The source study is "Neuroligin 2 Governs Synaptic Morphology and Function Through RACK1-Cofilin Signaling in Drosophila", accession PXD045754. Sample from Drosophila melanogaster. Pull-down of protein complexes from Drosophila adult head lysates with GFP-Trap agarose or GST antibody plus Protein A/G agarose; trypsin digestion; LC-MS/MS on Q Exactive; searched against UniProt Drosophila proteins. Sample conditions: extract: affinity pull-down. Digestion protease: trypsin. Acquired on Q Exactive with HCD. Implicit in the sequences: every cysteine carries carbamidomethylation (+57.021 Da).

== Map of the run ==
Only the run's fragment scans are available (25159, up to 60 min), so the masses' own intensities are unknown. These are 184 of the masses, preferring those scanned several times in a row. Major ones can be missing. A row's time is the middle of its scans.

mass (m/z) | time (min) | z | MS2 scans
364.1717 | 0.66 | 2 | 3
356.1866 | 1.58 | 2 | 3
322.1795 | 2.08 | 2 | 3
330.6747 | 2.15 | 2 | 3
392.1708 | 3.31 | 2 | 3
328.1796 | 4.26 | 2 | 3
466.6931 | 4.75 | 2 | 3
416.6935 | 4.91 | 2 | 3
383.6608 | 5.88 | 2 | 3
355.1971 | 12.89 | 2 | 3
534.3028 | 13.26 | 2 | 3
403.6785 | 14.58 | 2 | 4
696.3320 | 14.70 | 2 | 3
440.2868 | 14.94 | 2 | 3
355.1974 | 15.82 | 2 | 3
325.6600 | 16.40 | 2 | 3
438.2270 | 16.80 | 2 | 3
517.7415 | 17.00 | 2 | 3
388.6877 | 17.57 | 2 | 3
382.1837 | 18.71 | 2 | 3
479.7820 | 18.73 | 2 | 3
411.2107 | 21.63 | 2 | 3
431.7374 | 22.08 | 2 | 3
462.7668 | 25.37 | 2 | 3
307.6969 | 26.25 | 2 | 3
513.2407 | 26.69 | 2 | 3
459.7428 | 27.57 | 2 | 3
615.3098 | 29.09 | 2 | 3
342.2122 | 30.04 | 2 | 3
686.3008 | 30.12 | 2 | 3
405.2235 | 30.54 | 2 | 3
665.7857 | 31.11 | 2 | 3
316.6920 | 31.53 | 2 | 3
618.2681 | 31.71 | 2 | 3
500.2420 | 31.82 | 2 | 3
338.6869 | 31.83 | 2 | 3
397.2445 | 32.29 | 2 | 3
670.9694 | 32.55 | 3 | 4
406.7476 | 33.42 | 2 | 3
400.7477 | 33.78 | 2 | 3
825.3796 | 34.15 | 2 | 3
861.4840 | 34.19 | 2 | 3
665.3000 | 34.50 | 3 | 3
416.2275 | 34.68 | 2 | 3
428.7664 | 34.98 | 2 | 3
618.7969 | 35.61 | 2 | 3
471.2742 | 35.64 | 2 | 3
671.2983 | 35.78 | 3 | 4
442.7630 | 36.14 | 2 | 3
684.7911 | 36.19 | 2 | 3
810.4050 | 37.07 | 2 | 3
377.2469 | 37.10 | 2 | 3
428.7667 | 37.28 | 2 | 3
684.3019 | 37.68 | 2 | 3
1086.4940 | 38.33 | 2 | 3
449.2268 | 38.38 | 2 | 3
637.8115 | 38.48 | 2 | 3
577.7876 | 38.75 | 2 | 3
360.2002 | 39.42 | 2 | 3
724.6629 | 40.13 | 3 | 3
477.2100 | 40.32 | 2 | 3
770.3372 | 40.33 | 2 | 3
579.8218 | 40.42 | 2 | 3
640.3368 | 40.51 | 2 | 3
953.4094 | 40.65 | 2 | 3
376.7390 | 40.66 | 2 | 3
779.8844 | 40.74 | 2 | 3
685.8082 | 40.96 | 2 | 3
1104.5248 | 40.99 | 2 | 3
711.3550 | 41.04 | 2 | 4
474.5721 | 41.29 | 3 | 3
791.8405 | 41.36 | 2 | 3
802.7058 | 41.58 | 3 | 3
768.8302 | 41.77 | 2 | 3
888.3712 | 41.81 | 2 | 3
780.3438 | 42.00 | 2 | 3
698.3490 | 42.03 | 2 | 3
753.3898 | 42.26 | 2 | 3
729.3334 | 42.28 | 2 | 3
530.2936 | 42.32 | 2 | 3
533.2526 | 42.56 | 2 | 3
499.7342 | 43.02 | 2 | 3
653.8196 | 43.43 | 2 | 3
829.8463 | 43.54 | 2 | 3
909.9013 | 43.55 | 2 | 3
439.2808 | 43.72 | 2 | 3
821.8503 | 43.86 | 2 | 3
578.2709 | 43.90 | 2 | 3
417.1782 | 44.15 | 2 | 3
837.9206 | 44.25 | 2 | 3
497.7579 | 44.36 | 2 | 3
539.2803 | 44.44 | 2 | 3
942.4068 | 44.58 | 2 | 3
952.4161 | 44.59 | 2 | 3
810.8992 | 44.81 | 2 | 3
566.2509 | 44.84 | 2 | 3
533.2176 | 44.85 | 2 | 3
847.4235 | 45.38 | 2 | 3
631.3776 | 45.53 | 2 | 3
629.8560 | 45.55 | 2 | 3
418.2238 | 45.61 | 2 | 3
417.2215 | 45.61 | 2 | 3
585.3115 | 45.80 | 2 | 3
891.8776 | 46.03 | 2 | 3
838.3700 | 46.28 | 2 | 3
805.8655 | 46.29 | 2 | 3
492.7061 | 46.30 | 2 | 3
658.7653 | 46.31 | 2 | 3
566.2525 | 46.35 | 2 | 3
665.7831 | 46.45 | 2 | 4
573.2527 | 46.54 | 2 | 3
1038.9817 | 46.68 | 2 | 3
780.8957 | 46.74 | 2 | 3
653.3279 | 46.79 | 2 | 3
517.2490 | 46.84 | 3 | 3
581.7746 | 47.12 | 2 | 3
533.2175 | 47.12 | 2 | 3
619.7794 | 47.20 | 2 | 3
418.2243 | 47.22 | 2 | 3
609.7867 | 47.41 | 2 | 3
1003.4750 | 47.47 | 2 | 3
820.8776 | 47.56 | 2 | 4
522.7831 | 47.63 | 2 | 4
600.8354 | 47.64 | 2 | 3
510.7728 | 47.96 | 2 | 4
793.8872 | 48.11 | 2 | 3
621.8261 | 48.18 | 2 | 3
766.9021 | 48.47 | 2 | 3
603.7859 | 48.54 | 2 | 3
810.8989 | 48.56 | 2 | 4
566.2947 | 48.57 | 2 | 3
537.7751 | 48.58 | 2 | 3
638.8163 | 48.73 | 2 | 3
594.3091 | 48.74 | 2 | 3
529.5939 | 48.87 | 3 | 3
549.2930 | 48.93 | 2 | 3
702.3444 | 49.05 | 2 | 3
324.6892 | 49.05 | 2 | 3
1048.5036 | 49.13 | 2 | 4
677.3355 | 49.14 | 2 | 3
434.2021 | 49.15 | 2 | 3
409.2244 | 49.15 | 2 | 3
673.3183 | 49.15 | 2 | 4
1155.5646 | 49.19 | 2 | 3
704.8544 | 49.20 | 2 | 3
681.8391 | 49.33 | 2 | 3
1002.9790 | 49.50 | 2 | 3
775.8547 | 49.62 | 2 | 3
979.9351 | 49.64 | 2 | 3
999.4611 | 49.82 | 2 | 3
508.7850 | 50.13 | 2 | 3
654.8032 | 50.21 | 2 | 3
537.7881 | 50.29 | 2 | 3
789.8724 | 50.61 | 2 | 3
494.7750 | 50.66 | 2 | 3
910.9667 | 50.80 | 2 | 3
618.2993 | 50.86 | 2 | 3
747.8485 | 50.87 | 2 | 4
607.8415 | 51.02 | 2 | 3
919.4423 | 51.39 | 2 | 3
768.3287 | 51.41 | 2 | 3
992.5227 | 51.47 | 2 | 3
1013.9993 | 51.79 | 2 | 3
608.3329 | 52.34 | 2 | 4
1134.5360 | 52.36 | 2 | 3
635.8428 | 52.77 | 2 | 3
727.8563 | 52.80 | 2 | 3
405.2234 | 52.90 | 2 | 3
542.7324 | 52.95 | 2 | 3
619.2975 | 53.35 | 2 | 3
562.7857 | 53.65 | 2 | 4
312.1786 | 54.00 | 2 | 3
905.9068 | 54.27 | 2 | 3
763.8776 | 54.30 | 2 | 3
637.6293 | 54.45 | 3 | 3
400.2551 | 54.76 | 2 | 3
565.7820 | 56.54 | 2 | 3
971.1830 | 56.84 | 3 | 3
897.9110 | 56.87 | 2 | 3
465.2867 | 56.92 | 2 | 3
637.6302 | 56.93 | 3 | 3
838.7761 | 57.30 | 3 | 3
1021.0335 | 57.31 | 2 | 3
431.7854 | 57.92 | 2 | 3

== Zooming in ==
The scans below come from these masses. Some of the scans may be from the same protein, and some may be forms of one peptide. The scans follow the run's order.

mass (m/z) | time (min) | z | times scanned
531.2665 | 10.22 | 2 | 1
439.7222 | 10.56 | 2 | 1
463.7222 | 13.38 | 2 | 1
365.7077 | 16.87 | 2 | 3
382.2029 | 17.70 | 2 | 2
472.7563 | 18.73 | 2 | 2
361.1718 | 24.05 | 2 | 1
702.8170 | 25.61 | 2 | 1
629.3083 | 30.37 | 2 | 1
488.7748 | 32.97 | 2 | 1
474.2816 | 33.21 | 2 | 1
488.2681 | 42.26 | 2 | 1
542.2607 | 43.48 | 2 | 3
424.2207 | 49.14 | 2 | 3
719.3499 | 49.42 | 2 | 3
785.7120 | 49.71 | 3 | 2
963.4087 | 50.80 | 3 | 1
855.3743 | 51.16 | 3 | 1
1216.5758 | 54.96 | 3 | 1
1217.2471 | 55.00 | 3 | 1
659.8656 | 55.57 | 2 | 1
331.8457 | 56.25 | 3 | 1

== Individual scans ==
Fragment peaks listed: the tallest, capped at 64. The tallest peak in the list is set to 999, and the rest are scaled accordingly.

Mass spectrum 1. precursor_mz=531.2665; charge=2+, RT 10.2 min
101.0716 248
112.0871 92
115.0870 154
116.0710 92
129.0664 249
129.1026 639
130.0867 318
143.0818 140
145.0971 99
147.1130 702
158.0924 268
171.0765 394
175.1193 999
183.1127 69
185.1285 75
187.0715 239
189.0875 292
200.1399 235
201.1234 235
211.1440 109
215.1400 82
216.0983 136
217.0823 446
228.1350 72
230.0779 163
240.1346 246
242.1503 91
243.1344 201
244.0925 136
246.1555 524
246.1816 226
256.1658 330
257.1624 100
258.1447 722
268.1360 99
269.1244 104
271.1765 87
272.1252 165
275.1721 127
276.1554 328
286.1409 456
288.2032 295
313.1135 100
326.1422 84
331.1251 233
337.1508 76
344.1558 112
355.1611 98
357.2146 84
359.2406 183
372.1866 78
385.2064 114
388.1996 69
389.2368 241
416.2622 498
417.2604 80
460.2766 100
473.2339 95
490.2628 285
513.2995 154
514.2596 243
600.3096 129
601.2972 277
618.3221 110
Identified fragments:
* 147.1130 = y1
* 275.1721 = y2
* 490.2628 = y4
* 618.3221 = y5
* 217.0823 = b2
* 331.1251 = b3
* 129.1026 = y1-18
* 130.0867 = y1-17
* 257.1624 = y2-18
* 258.1447 = y2-17
* 372.1866 = y3-17
* 473.2339 = y4-17
* 600.3096 = y5-18
* 601.2972 = y5-17
* 313.1135 = b3-18
* 189.0875 = a2
* 344.1558 = QTN internal
* 101.0716 = imm(Q)
Candidate: TDNIQTNQK
Est. probability: 99%
Also possible: none found
Source protein: Ergic53, isoform A (ergic53, Q9V3A8)

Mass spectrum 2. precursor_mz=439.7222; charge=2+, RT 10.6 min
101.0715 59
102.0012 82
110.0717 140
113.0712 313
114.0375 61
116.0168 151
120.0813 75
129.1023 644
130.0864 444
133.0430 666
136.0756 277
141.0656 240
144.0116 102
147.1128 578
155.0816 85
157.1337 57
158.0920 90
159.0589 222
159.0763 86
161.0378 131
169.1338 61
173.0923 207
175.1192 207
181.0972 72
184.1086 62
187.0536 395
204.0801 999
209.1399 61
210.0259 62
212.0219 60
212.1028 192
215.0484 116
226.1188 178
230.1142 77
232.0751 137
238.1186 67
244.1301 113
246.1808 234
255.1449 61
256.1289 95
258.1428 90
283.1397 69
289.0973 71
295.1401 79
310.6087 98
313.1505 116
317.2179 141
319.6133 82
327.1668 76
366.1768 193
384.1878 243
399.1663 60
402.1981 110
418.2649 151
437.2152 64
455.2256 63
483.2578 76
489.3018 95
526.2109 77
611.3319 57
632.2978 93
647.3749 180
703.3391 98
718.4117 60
Identified fragments:
* 147.1128 = y1
* 246.1808 = y2
* 317.2179 = y3
* 418.2649 = y4
* 489.3018 = y5
* 647.3749 = y7
* 718.4117 = y8
* 232.0751 = b2
* 289.0973 = b3
* 129.1023 = y1-18
* 130.0864 = y1-17
* 133.0430 = a1
* 204.0801 = a2
* 212.1028 = AGT-18 internal
* 226.1188 = ATA-18 internal
* 230.1142 = AGT internal
* 244.1301 = ATA internal
Candidate: CAGTATAVK
Est. probability: 99%
Also possible: none found
Source protein: 3-hydroxyacyl-CoA dehydrogenase type-2 (scu, O18404)

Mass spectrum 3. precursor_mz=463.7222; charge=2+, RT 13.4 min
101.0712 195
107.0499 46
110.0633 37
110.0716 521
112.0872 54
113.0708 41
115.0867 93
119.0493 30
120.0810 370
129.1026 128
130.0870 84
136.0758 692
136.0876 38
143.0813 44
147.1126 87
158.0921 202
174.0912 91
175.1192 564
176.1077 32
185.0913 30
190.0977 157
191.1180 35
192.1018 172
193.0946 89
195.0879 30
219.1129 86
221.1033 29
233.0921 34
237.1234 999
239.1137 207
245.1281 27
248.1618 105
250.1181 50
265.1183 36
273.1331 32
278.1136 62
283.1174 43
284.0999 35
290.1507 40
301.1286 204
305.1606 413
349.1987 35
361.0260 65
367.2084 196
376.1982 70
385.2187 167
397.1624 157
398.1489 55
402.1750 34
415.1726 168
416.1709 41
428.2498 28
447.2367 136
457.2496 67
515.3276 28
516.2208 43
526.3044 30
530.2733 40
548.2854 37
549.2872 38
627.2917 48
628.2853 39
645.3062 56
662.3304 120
Identified fragments:
* 147.1126 = y1
* 248.1618 = y2
* 385.2187 = y3
* 548.2854 = y4
* 662.3304 = y5
* 265.1183 = b2
* 129.1026 = y1-18
* 130.0870 = y1-17
* 367.2084 = y3-18
* 530.2733 = y4-18
* 645.3062 = y5-17
* 237.1234 = a2
* 402.1750 = YHT internal
* 415.1726 = NYH internal
* 516.2208 = NYHT internal
* 110.0716 = imm(H)
* 136.0758 = imm(Y)
Candidate: TYNYHTK
Est. probability: 98%
Also possible: none found
Source protein: Flightin (fln, P35554)

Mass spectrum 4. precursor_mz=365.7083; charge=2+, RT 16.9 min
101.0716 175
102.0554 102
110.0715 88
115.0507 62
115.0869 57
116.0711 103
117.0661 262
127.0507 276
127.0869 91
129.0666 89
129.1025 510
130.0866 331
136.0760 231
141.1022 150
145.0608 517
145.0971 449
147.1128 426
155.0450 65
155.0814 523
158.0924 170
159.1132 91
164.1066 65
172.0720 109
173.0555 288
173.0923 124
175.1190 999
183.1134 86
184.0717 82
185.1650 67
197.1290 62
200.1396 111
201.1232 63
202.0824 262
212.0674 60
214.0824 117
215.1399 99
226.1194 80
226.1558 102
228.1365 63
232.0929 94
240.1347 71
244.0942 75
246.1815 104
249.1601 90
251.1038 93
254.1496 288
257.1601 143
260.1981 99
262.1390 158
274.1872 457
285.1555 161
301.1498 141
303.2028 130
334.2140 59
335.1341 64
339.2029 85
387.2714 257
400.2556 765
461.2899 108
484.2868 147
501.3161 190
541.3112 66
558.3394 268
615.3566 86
Identified fragments:
* 175.1190 = y1
* 274.1872 = y2
* 387.2714 = y3
* 501.3161 = y4
* 558.3394 = y5
* 615.3566 = y6
* 172.0720 = b2
* 158.0924 = y1-17
* 257.1601 = y2-17
* 484.2868 = y4-17
* 541.3112 = y5-17
* 155.0450 = b2-17
* 212.0674 = b3-17
* 285.1555 = GNL internal
Candidate: NGGNLVR as its M+1 isotope
Est. probability: 90%
Also possible: none found
Source protein: 26-29kD-proteinase (CtsK1, Q9V3U6)

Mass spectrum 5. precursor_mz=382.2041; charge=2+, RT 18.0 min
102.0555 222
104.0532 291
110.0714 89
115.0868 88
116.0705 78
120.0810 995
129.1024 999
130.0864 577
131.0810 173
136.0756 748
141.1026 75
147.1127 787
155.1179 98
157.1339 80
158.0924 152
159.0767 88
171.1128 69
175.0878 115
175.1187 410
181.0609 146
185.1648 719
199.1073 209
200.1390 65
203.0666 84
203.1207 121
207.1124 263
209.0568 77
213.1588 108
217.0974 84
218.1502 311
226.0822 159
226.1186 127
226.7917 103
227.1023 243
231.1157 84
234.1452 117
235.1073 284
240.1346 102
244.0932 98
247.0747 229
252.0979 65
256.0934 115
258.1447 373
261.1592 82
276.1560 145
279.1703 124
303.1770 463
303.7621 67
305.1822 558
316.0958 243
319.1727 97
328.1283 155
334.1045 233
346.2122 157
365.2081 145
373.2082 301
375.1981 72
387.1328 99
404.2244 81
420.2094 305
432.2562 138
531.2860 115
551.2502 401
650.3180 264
Identified fragments:
* 147.1127 = y1
* 218.1502 = y2
* 305.1822 = y3
* 420.2094 = y4
* 551.2502 = y5
* 650.3180 = y6
* 213.1588 = b2
* 129.1024 = y1-18
* 130.0864 = y1-17
* 200.1390 = y2-18
* 185.1648 = a2
* 316.0958 = MDS-18 internal
* 334.1045 = MDS internal
* 104.0532 = imm(M)
Candidate: IVMDSAK
Est. probability: 99%
Also possible: none found
Source protein: Nucleolar protein 56 (Nop56, Q95WY3)

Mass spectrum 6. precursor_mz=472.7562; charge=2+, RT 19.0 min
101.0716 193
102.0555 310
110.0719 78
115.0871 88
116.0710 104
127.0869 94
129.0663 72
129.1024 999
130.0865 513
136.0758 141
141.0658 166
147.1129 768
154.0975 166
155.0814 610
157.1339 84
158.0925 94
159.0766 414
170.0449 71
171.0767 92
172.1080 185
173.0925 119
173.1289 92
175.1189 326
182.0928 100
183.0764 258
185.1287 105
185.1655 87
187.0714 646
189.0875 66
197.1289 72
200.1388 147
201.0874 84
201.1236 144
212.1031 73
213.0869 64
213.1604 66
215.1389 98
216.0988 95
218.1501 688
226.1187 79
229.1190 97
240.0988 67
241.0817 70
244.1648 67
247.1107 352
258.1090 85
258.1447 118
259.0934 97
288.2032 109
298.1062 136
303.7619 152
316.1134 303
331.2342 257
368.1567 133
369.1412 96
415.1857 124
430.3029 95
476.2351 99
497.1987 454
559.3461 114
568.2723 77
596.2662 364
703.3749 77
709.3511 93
Identified fragments:
* 147.1129 = y1
* 218.1501 = y2
* 331.2342 = y3
* 430.3029 = y4
* 559.3461 = y5
* 129.1024 = y1-18
* 130.0865 = y1-17
* 200.1388 = y2-18
* 201.1236 = y2-17
* 182.0928 = b2-18
* 183.0764 = b2-17
* 240.0988 = b3-17
* 368.1567 = b4-18
* 369.1412 = b4-17
* 497.1987 = b5-18
* 596.2662 = b6-18
* 709.3511 = b7-18
* 101.0716 = a1
* 172.1080 = a2
* 258.1090 = AGE internal
* 298.1062 = GEE-18 internal
* 316.1134 = GEE internal
* 415.1857 = GEEV internal
* 102.0555 = imm(E)
Candidate: QAGEEVIAK
Est. probability: 99%
Also possible: none found
Source protein: Retinoblastoma family protein (Rbf, Q24472)

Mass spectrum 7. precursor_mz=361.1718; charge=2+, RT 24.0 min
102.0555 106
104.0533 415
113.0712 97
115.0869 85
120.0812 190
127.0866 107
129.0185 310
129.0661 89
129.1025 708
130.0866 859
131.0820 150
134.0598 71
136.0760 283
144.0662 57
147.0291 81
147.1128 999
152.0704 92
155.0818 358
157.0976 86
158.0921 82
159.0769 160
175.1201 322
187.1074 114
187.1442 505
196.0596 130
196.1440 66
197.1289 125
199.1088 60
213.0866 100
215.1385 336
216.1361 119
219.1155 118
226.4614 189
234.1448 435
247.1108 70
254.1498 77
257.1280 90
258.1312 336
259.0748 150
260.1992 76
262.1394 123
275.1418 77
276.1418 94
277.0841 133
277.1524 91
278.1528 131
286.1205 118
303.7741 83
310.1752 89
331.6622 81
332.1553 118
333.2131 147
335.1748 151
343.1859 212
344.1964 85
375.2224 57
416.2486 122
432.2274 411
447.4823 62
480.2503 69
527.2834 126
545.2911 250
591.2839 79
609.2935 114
Identified fragments:
* 147.1128 = y1
* 278.1528 = y2
* 335.1748 = y3
* 432.2274 = y4
* 159.0769 = b2
* 129.1025 = y1-18
* 130.0866 = y1-17
* 131.0820 = a2
* 286.1205 = GMP internal
* 104.0533 = imm(M)
Candidate: TGMPGMK
Est. probability: 98%
Also possible: none found
Source protein: Granny smith, isoform F (grsm, A0A0C4FEI8)

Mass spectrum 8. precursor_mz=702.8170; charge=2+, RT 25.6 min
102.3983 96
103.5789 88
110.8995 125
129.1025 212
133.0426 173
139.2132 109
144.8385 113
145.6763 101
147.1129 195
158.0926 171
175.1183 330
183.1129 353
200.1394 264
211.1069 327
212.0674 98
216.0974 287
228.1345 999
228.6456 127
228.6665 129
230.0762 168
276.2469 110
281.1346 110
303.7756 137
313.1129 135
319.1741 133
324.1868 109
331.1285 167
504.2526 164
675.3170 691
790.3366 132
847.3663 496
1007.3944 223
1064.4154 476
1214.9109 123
Identified fragments:
* 175.1183 = y1
* 319.1741 = y3
* 504.2526 = y5
* 675.3170 = y7
* 790.3366 = y8
* 847.3663 = y9
* 1007.3944 = y10
* 1064.4154 = y11
* 228.1345 = b2
* 158.0926 = y1-17
* 211.1069 = b2-17
* 200.1394 = a2
* 230.0762 = GDG internal
* 133.0426 = imm(C(cam))
Candidate: LNLGCGDGNANSGR
Est. probability: 99%
Also possible: none found
Source protein: Granny smith, isoform F (grsm, A0A0C4FEI8)

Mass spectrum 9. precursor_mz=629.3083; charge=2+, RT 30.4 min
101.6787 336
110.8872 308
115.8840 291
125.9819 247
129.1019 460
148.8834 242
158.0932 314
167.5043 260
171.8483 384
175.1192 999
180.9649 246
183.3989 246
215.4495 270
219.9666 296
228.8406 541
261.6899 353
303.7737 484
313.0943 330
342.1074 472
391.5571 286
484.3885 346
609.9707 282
Identified fragments: nothing assigned
Candidate: unknown

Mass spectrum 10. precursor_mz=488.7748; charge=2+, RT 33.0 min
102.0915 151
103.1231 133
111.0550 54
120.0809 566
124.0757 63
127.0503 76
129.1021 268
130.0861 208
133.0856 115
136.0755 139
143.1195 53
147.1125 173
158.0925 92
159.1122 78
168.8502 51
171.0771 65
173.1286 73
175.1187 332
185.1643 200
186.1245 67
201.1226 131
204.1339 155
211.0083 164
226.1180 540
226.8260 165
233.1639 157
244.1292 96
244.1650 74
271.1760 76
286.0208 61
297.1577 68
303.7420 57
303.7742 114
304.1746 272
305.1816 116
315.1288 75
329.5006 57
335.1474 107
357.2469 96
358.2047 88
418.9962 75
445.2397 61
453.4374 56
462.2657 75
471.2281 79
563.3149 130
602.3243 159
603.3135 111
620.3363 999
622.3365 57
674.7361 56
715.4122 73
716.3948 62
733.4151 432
Identified fragments:
* 175.1187 = y1
* 462.2657 = y4
* 563.3149 = y5
* 620.3363 = y6
* 733.4151 = y7
* 244.1292 = b3
* 158.0925 = y1-17
* 271.1760 = y2-17
* 358.2047 = y3-17
* 445.2397 = y4-17
* 603.3135 = y6-17
* 715.4122 = y7-18
* 716.3948 = y7-17
* 127.0503 = b2-18
* 226.1180 = b3-18
* 173.1286 = SL-28 internal
* 201.1226 = SL internal
Candidate: GSVIGTSSLR
Est. probability: 99%
Also possible: none found
Source protein: hydroxymethylbilane synthase (Hmbs, Q9W0G4)

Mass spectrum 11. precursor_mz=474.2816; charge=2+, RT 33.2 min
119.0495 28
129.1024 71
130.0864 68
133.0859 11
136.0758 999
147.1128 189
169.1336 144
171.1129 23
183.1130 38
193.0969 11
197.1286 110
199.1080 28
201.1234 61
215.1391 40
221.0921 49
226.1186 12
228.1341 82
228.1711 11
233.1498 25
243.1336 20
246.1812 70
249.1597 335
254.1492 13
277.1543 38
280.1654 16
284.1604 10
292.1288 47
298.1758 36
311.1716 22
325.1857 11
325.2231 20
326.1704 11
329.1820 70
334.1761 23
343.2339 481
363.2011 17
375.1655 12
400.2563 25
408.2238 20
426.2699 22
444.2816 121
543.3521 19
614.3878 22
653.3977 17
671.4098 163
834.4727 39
Identified fragments:
* 147.1128 = y1
* 246.1812 = y2
* 343.2339 = y3
* 444.2816 = y4
* 543.3521 = y5
* 614.3878 = y6
* 671.4098 = y7
* 834.4727 = y8
* 277.1543 = b2
* 334.1761 = b3
* 129.1024 = y1-18
* 130.0864 = y1-17
* 228.1711 = y2-18
* 325.2231 = y3-18
* 426.2699 = y4-18
* 653.3977 = y7-18
* 249.1597 = a2
* 169.1336 = PV-28 internal
* 171.1129 = AV internal
* 183.1130 = VT-18 internal
* 193.0969 = YG-28 internal
* 197.1286 = PV internal
* 199.1080 = TP internal
* 201.1234 = VT internal
* 221.0921 = YG internal
* 228.1341 = GAV internal
* 280.1654 = VTP-18 internal
* 292.1288 = YGA internal
* 298.1758 = VTP internal
* 329.1820 = GAVT internal
* 136.0758 = imm(Y)
Candidate: LYGAVTPVK
Est. probability: 99%
Also possible: none found
Source protein: 26-29kD-proteinase (CtsK1, Q9V3U6)

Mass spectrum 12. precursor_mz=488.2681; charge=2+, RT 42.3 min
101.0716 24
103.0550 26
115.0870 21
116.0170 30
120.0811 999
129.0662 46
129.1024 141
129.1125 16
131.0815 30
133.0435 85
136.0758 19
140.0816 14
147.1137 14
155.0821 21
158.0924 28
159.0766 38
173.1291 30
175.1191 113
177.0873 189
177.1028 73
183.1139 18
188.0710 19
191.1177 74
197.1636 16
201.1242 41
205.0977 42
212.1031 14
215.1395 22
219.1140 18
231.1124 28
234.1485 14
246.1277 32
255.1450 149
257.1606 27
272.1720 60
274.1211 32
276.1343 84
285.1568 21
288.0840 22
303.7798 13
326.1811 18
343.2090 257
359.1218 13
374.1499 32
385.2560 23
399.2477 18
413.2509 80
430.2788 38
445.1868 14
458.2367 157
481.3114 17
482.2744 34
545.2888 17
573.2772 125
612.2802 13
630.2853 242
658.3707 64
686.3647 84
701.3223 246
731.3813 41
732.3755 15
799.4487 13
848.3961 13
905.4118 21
Identified fragments:
* 177.0873 = y2
* 257.1606 = b3
* 413.2509 = b5
* 573.2772 = b6
* 686.3647 = b7
* 799.4487 = b8
* 159.0766 = y2-18
* 183.1139 = b2-17
* 385.2560 = a5
* 545.2888 = a6
* 658.3707 = a7
* 133.0435 = imm(C(cam))
Candidate: KAGGVCLLSA
Est. probability: 90%
Also possible: none found
Source protein: Large ribosomal subunit protein uL15 (RpL27A, P41092)

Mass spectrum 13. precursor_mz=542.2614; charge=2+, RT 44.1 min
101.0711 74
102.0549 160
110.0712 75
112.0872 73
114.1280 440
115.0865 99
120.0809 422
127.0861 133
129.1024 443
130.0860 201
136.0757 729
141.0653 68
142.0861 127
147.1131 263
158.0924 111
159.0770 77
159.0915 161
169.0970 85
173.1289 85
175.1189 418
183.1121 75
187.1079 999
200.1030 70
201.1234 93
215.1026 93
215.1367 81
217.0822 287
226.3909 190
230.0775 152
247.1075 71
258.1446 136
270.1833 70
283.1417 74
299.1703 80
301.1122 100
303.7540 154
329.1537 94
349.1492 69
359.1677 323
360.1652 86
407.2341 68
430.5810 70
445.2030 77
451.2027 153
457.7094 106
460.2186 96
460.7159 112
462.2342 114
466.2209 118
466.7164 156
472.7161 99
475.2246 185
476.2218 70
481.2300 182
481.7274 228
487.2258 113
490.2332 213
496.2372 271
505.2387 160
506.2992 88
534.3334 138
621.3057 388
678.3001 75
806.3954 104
Identified fragments: nothing assigned
Candidate: no peptide assigned

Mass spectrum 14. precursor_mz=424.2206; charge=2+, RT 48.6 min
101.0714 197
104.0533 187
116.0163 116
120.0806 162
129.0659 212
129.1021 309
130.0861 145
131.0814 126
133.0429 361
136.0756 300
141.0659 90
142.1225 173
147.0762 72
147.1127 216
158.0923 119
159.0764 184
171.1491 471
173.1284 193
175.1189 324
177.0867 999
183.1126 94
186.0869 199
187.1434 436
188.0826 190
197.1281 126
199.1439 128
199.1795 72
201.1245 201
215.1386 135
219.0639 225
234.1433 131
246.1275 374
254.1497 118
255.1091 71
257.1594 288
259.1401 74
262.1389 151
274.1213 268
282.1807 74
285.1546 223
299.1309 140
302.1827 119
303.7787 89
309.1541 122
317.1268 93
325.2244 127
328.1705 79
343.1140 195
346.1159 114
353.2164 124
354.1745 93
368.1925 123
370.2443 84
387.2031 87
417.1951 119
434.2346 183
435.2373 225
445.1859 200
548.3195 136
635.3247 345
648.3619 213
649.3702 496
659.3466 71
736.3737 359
Compared with scan 12, the neutral mass is about 128.10 Da lighter. Shared peaks include that scan's y2. Shifted by that mass: that scan's b3 to 129.0659 (b2 here), b5 to 285.1546 (b4 here), b6 to 445.1859 (b5 here).
Identified fragments:
* 177.0867 = y2
* 129.0659 = b2
* 186.0869 = b3
* 285.1546 = b4
* 445.1859 = b5
* 159.0764 = y2-18
* 101.0714 = a2
* 158.0923 = a3
* 257.1594 = a4
* 133.0429 = imm(C(cam))
Candidate: AGGVCLLSA
Est. probability: 95%
Also possible: none found
Source protein: Large ribosomal subunit protein uL15 (RpL27A, P41092)

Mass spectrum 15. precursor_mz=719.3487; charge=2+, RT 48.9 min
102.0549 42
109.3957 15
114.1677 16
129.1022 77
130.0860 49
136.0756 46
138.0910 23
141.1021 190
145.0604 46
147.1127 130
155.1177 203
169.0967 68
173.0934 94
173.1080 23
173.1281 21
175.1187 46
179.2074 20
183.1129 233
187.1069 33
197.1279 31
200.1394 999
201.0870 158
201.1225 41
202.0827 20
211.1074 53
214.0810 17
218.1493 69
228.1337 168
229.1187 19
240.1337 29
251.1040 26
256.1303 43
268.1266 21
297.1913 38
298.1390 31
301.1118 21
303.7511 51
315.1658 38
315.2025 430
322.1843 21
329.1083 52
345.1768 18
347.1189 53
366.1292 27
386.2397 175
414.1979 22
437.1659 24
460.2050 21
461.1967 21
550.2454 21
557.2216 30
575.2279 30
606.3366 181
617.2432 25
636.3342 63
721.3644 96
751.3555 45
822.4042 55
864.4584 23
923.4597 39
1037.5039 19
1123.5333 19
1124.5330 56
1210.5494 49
Identified fragments:
* 147.1127 = y1
* 218.1493 = y2
* 315.2025 = y3
* 386.2397 = y4
* 636.3342 = y6
* 751.3555 = y7
* 1123.5333 = y11
* 1210.5494 = y12
* 228.1337 = b2
* 315.1658 = b3
* 129.1022 = y1-18
* 130.0860 = y1-17
* 201.1225 = y2-17
* 297.1913 = y3-18
* 211.1074 = b2-17
* 298.1390 = b3-17
* 557.2216 = b6-17
* 200.1394 = a2
* 141.1021 = AP-28 internal
* 145.0604 = SG internal
* 169.0967 = AP internal
* 229.1187 = DI internal
* 240.1337 = APA internal
* 251.1040 = SY internal
* 345.1768 = ISGS internal
* 347.1189 = SGSD internal
* 366.1292 = DSY internal
* 437.1659 = DSYA internal
* 136.0756 = imm(Y)
Candidate: NISGSDIDSYAPAK
Est. probability: 99%
Also possible: none found
Source protein: Flightin (fln, P35554)

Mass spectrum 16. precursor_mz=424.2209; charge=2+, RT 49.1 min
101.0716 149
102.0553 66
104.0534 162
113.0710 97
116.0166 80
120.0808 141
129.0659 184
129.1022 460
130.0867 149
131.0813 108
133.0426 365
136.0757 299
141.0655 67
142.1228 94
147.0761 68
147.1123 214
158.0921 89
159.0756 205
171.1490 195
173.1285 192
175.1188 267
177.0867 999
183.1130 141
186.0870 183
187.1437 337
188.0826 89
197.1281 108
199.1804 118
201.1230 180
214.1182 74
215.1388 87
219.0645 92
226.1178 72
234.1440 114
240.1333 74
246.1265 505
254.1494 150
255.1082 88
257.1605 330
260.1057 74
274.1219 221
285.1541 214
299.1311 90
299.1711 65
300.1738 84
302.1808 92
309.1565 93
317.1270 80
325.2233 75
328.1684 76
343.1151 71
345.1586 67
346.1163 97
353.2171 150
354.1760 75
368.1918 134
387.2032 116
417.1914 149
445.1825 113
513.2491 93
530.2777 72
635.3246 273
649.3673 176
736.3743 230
The same precursor as scan 14. Recurring here: scan 14's b2, b3, b4, b5 and y2.
Identified fragments:
* 177.0867 = y2
* 129.0659 = b2
* 186.0870 = b3
* 285.1541 = b4
* 445.1825 = b5
* 159.0756 = y2-18
* 101.0716 = a2
* 158.0921 = a3
* 257.1605 = a4
* 417.1914 = a5
* 214.1182 = GGV internal
* 317.1270 = GVC internal
* 387.2032 = CLL internal
* 133.0426 = imm(C(cam))
Candidate: AGGVCLLSA
Est. probability: 95%
Also possible: none found
Source protein: Large ribosomal subunit protein uL15 (RpL27A, P41092)

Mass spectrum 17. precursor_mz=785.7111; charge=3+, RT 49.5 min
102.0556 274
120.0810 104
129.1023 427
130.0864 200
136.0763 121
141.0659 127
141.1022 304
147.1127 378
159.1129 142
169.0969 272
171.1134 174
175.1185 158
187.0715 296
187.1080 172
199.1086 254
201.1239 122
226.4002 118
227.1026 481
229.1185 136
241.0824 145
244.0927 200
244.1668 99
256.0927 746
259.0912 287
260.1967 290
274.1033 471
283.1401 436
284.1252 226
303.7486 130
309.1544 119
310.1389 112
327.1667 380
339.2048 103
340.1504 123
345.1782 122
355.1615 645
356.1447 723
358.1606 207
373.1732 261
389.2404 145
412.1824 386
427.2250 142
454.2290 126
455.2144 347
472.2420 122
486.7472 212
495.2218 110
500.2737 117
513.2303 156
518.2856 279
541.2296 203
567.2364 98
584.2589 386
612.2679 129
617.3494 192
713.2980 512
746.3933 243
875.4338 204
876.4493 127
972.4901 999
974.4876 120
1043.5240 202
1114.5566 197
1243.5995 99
Identified fragments:
* 147.1127 = y1
* 260.1967 = y2
* 389.2404 = y3
* 518.2856 = y4
* 617.3494 = y5
* 746.3933 = y6
* 875.4338 = y7
* 972.4901 = y8
* 486.7472 = y8^2
* 1043.5240 = y9
* 1114.5566 = y10
* 1243.5995 = y11
* 187.0715 = b2
* 274.1033 = b3
* 373.1732 = b4
* 472.2420 = b5
* 129.1023 = y1-18
* 130.0864 = y1-17
* 500.2737 = y4-18
* 256.0927 = b3-18
* 355.1615 = b4-18
* 454.2290 = b5-18
* 345.1782 = a4
* 141.1022 = PA-28 internal
* 159.1129 = SV-28 internal
* 169.0969 = PA internal
* 171.1134 = VA internal
* 187.1080 = SV internal
* 199.1086 = TP internal
* 201.1239 = EV-28 internal
* 227.1026 = PE internal
* 229.1185 = EV internal
* 241.0824 = EE-18 internal
* 244.0927 = NE internal
* 259.0912 = EE internal
* 283.1401 = PAN internal
* 327.1667 = AGTP internal
* 340.1504 = EEV-18 internal
* 356.1447 = PEE internal
* 358.1606 = EEV internal
* 412.1824 = PANE internal
* 455.2144 = PEEV internal
* 584.2589 = PEEVE internal
* 713.2980 = PEEVEE internal
* 102.0556 = imm(E)
Candidate: ADSVVAGTPANEEAAPEEVEEIK
Est. probability: 99%
Also possible: none found
Source protein: Flightin (fln, P35554)

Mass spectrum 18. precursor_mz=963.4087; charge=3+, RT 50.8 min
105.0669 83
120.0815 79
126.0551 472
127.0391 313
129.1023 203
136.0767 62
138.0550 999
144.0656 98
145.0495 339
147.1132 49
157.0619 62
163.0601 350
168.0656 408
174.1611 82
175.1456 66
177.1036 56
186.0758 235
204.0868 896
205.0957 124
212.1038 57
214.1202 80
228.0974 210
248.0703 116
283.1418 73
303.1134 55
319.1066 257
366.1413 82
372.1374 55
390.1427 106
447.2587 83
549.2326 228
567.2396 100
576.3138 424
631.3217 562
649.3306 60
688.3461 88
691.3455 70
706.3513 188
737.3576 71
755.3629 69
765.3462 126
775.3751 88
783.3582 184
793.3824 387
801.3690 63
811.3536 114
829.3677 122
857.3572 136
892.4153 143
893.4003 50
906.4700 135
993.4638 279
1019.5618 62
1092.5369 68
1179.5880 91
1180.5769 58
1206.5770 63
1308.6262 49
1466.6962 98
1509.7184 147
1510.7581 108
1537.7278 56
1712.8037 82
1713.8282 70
Identified fragments:
* 147.1132 = y1
* 576.3138 = y5
* 691.3455 = y6
* 892.4153 = y8
* 993.4638 = y9
* 1092.5369 = y10
* 1206.5770 = y11
* 205.0957 = b2
* 129.1023 = y1-18
* 177.1036 = a2
* 138.0550 = ox HexNAc fragment
* 144.0656 = ox HexNAc fragment
* 168.0656 = ox HexNAc-2H2O
* 186.0758 = ox HexNAc-H2O
* 204.0868 = ox HexNAc
* 366.1413 = ox HexHexNAc
* 755.3629 = Y0^2
* 1509.7184 = Y0
* 1712.8037 = Y1
* 212.1038 = PN internal
* 214.1202 = VN internal
* 283.1418 = PNA internal
* 120.0815 = imm(F)
Candidate: GFVN(HexNAc2Hex6)VTSNDPNAFK
Est. probability: 90%
Also possible: none found
Source protein: 26-29kD-proteinase (CtsK1, Q9V3U6)

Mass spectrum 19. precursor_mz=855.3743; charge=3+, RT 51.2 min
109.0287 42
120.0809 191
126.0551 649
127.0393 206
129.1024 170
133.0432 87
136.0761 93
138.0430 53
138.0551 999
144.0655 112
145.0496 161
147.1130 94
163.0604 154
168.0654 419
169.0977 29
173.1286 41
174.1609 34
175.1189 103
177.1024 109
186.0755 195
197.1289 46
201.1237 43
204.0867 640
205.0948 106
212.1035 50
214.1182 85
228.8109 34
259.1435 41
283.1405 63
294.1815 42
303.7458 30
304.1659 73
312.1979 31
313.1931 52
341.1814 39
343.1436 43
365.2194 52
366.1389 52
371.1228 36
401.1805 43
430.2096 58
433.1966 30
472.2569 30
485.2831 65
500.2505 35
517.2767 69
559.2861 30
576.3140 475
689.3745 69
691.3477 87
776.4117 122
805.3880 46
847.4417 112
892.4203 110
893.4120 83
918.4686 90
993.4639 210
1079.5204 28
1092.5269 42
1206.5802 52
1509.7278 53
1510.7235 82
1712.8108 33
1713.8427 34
Identified fragments:
* 147.1130 = y1
* 294.1815 = y2
* 365.2194 = y3
* 576.3140 = y5
* 691.3477 = y6
* 805.3880 = y7
* 892.4203 = y8
* 993.4639 = y9
* 1092.5269 = y10
* 1206.5802 = y11
* 205.0948 = b2
* 304.1659 = b3
* 517.2767 = b5
* 129.1024 = y1-18
* 559.2861 = y5-17
* 401.1805 = b4-17
* 500.2505 = b5-17
* 177.1024 = a2
* 138.0551 = ox HexNAc fragment
* 144.0655 = ox HexNAc fragment
* 168.0654 = ox HexNAc-2H2O
* 186.0755 = ox HexNAc-H2O
* 204.0867 = ox HexNAc
* 366.1389 = ox HexHexNAc
* 1509.7278 = Y0
* 1712.8108 = Y1
* 173.1286 = VT-28 internal
* 201.1237 = VT internal
* 212.1035 = PN internal
* 214.1182 = VN internal
* 283.1405 = PNA internal
* 430.2096 = PNAF internal
* 120.0809 = imm(F)
* 1510.7235 = Y0 M+1
Candidate: GFVN(HexNAc2Hex4)VTSNDPNAFK
Est. probability: 90%
Also possible: none found
Source protein: 26-29kD-proteinase (CtsK1, Q9V3U6)

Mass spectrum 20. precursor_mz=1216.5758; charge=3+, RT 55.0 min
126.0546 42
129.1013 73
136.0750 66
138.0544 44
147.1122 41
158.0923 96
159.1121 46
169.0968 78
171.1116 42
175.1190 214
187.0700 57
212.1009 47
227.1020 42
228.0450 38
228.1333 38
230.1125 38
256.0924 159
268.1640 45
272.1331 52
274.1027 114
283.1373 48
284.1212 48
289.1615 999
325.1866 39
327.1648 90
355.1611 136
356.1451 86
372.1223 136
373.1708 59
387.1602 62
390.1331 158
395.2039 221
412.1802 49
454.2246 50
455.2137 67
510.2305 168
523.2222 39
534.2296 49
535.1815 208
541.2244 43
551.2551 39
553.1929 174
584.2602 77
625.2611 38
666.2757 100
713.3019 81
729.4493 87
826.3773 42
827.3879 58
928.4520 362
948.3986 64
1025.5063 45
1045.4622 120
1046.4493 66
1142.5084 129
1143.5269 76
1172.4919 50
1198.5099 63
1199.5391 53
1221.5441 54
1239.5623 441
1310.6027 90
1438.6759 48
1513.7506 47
Identified fragments:
* 175.1190 = y1
* 395.2039 = y3
* 510.2305 = y4
* 625.2611 = y5
* 948.3986 = y8
* 1045.4622 = y9
* 1142.5084 = y10
* 1239.5623 = y11
* 1310.6027 = y12
* 187.0700 = b2
* 274.1027 = b3
* 373.1708 = b4
* 158.0923 = y1-17
* 1221.5441 = y11-18
* 256.0924 = b3-18
* 355.1611 = b4-18
* 454.2246 = b5-18
* 212.1009 = AGT-18 internal
* 228.1333 = VAG internal
* 230.1125 = AGT internal
* 283.1373 = PAN internal
* 327.1648 = AGTP internal
* 356.1451 = PEE internal
* 412.1802 = PANE internal
* 455.2137 = PEEV internal
* 541.2244 = PANEE internal
* 713.3019 = PEEVEE internal
* 136.0750 = imm(Y)
Candidate: ADSVVAGTPANEEAAPEEVEEIKAPPPPPEDDGYR as its M+1 isotope
Est. probability: 85%
Also possible: other (confidence 15%)
Source protein: Flightin (fln, P35554)

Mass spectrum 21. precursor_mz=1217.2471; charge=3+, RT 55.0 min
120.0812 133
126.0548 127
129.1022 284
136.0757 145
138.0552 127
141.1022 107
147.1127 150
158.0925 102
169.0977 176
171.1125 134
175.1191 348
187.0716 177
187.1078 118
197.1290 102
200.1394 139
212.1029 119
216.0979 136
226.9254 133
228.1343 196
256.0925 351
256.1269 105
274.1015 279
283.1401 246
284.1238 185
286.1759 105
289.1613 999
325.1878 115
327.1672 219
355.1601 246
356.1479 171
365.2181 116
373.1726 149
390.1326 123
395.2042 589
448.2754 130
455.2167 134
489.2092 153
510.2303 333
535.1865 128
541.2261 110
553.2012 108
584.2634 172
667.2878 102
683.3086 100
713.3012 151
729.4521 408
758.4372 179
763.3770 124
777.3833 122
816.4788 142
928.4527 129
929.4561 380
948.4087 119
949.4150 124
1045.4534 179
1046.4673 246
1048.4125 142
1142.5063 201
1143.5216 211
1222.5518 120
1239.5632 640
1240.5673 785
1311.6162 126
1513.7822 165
Identified fragments:
* 175.1191 = y1
* 395.2042 = y3
* 510.2303 = y4
* 948.4087 = y8
* 1045.4534 = y9
* 1142.5063 = y10
* 1239.5632 = y11
* 187.0716 = b2
* 274.1015 = b3
* 373.1726 = b4
* 158.0925 = y1-17
* 256.0925 = b3-18
* 355.1601 = b4-18
* 228.1343 = VAG internal
* 256.1269 = GTP internal
* 283.1401 = PAN internal
* 286.1759 = SVV internal
* 327.1672 = AGTP internal
* 356.1479 = PEE internal
* 455.2167 = PEEV internal
* 541.2261 = PANEE internal
* 713.3012 = PEEVEE internal
* 136.0757 = imm(Y)
* 949.4150 = y8 M+1
* 1240.5673 = y11 M+1
Candidate: ADSVVAGTPANEEAAPEEVEEIKAPPPPPEDDGYR as its M+3 isotope
Est. probability: 85%
Also possible: other (confidence 15%)
Source protein: Flightin (fln, P35554)

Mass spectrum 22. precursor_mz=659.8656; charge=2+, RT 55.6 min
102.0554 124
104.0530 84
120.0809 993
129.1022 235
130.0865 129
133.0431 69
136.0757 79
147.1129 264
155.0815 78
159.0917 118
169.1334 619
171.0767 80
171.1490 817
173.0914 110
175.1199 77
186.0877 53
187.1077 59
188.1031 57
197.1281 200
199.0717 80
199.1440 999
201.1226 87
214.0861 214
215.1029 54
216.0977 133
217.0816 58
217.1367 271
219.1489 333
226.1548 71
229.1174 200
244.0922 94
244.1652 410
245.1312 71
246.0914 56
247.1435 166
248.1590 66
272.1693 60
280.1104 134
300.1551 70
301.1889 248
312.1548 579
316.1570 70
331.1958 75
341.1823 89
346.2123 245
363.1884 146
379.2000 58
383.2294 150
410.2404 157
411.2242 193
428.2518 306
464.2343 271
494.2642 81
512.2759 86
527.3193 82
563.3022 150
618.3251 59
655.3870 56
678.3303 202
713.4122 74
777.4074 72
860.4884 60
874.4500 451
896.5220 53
Identified fragments:
* 147.1129 = y1
* 363.1884 = y3
* 464.2343 = y4
* 563.3022 = y5
* 678.3303 = y6
* 874.4500 = y8
* 199.1440 = b2
* 346.2123 = b3
* 129.1022 = y1-18
* 130.0865 = y1-17
* 171.1490 = a2
* 312.1548 = PVD internal
* 411.2242 = VPVD internal
* 102.0554 = imm(E)
* 120.0809 = imm(F)
Candidate: VVFVPVDVTSEK
Est. probability: 99%
Also possible: none found
Source protein: 3-hydroxyacyl-CoA dehydrogenase type-2 (scu, O18404)

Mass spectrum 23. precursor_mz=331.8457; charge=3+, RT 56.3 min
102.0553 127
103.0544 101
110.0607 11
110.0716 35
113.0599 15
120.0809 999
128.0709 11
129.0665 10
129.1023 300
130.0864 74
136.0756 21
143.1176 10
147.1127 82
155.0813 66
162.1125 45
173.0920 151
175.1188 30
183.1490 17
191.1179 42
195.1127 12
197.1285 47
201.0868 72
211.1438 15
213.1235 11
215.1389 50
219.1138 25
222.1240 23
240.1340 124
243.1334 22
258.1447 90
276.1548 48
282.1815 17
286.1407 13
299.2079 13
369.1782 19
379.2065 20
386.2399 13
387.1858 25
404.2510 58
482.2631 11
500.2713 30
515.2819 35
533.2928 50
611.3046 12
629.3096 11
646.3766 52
Identified fragments:
* 147.1127 = y1
* 276.1548 = y2
* 404.2510 = y3
* 533.2928 = y4
* 646.3766 = y5
* 219.1138 = b2
* 129.1023 = y1-18
* 130.0864 = y1-17
* 258.1447 = y2-18
* 386.2399 = y3-18
* 515.2819 = y4-18
* 379.2065 = y6-18^2
* 191.1179 = a2
* 173.0920 = AE-28 internal
* 201.0868 = AE internal
* 215.1389 = EL-28 internal
* 243.1334 = EL internal
* 369.1782 = EKE-18 internal
* 387.1858 = EKE internal
* 500.2713 = ELEK internal
* 102.0553 = imm(E)
* 120.0809 = imm(F)
Candidate: FAELEKEK
Est. probability: 99%
Also possible: none found
Source protein: Large ribosomal subunit protein uL15 (RpL27A, P41092)

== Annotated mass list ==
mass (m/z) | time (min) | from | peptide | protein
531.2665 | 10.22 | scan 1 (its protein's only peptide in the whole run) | TDNIQTNQK | ergic53 (rests on one peptide)
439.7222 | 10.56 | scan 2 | CAGTATAVK | scu
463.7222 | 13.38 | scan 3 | TYNYHTK | fln
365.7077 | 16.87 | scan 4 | NGGNLVR as its M+1 isotope | CtsK1
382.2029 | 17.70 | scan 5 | IVMDSAK | Nop56
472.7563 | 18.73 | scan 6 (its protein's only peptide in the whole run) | QAGEEVIAK | Rbf (rests on one peptide)
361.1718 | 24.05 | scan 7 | TGMPGMK | grsm
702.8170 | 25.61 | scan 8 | LNLGCGDGNANSGR | grsm
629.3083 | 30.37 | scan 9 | no label | -
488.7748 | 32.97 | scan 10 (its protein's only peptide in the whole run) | GSVIGTSSLR | Hmbs (rests on one peptide)
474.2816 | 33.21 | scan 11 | LYGAVTPVK | CtsK1
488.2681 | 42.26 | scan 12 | KAGGVCLLSA | RpL27A
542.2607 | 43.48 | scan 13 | no label | -
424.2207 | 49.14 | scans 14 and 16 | AGGVCLLSA | RpL27A
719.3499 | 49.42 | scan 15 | NISGSDIDSYAPAK | fln
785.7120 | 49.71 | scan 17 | ADSVVAGTPANEEAAPEEVEEIK | fln
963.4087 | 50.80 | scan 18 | GFVN(HexNAc2Hex6)VTSNDPNAFK | CtsK1
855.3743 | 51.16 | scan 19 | GFVN(HexNAc2Hex4)VTSNDPNAFK | CtsK1
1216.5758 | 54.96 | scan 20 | ADSVVAGTPANEEAAPEEVEEIKAPPPPPEDDGYR as its M+1 isotope | fln
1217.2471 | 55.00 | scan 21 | ADSVVAGTPANEEAAPEEVEEIKAPPPPPEDDGYR as its M+3 isotope | fln
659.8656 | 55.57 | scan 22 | VVFVPVDVTSEK | scu
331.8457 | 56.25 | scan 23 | FAELEKEK | RpL27A

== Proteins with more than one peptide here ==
- Scans 2 and 22: 2 peptides of 3-hydroxyacyl-CoA dehydrogenase type-2 (scu, O18404). These scans cover residues 52-63 and 85-93 of its 255 residues.
- Scans 3, 15, 17, 20 and 21: 4 peptides of Flightin (fln, P35554). These scans cover residues 42-76, 137-150 and 165-171 of its 182 residues.
- Scans 4, 11, 18 and 19: 3 peptides of 26-29kD-proteinase (CtsK1, Q9V3U6). These scans cover residues 338-346, 371-377 and 442-455 of its 549 residues.
- Scans 7 and 8: 2 peptides of Granny smith, isoform F (grsm, A0A0C4FEI8). These scans cover residues 270-283 and 416-422 of its 655 residues.
- Scans 12, 14, 16 and 23: 3 peptides of Large ribosomal subunit protein uL15 (RpL27A, P41092). These scans cover residues 88-95 and 140-149 of its 149 residues.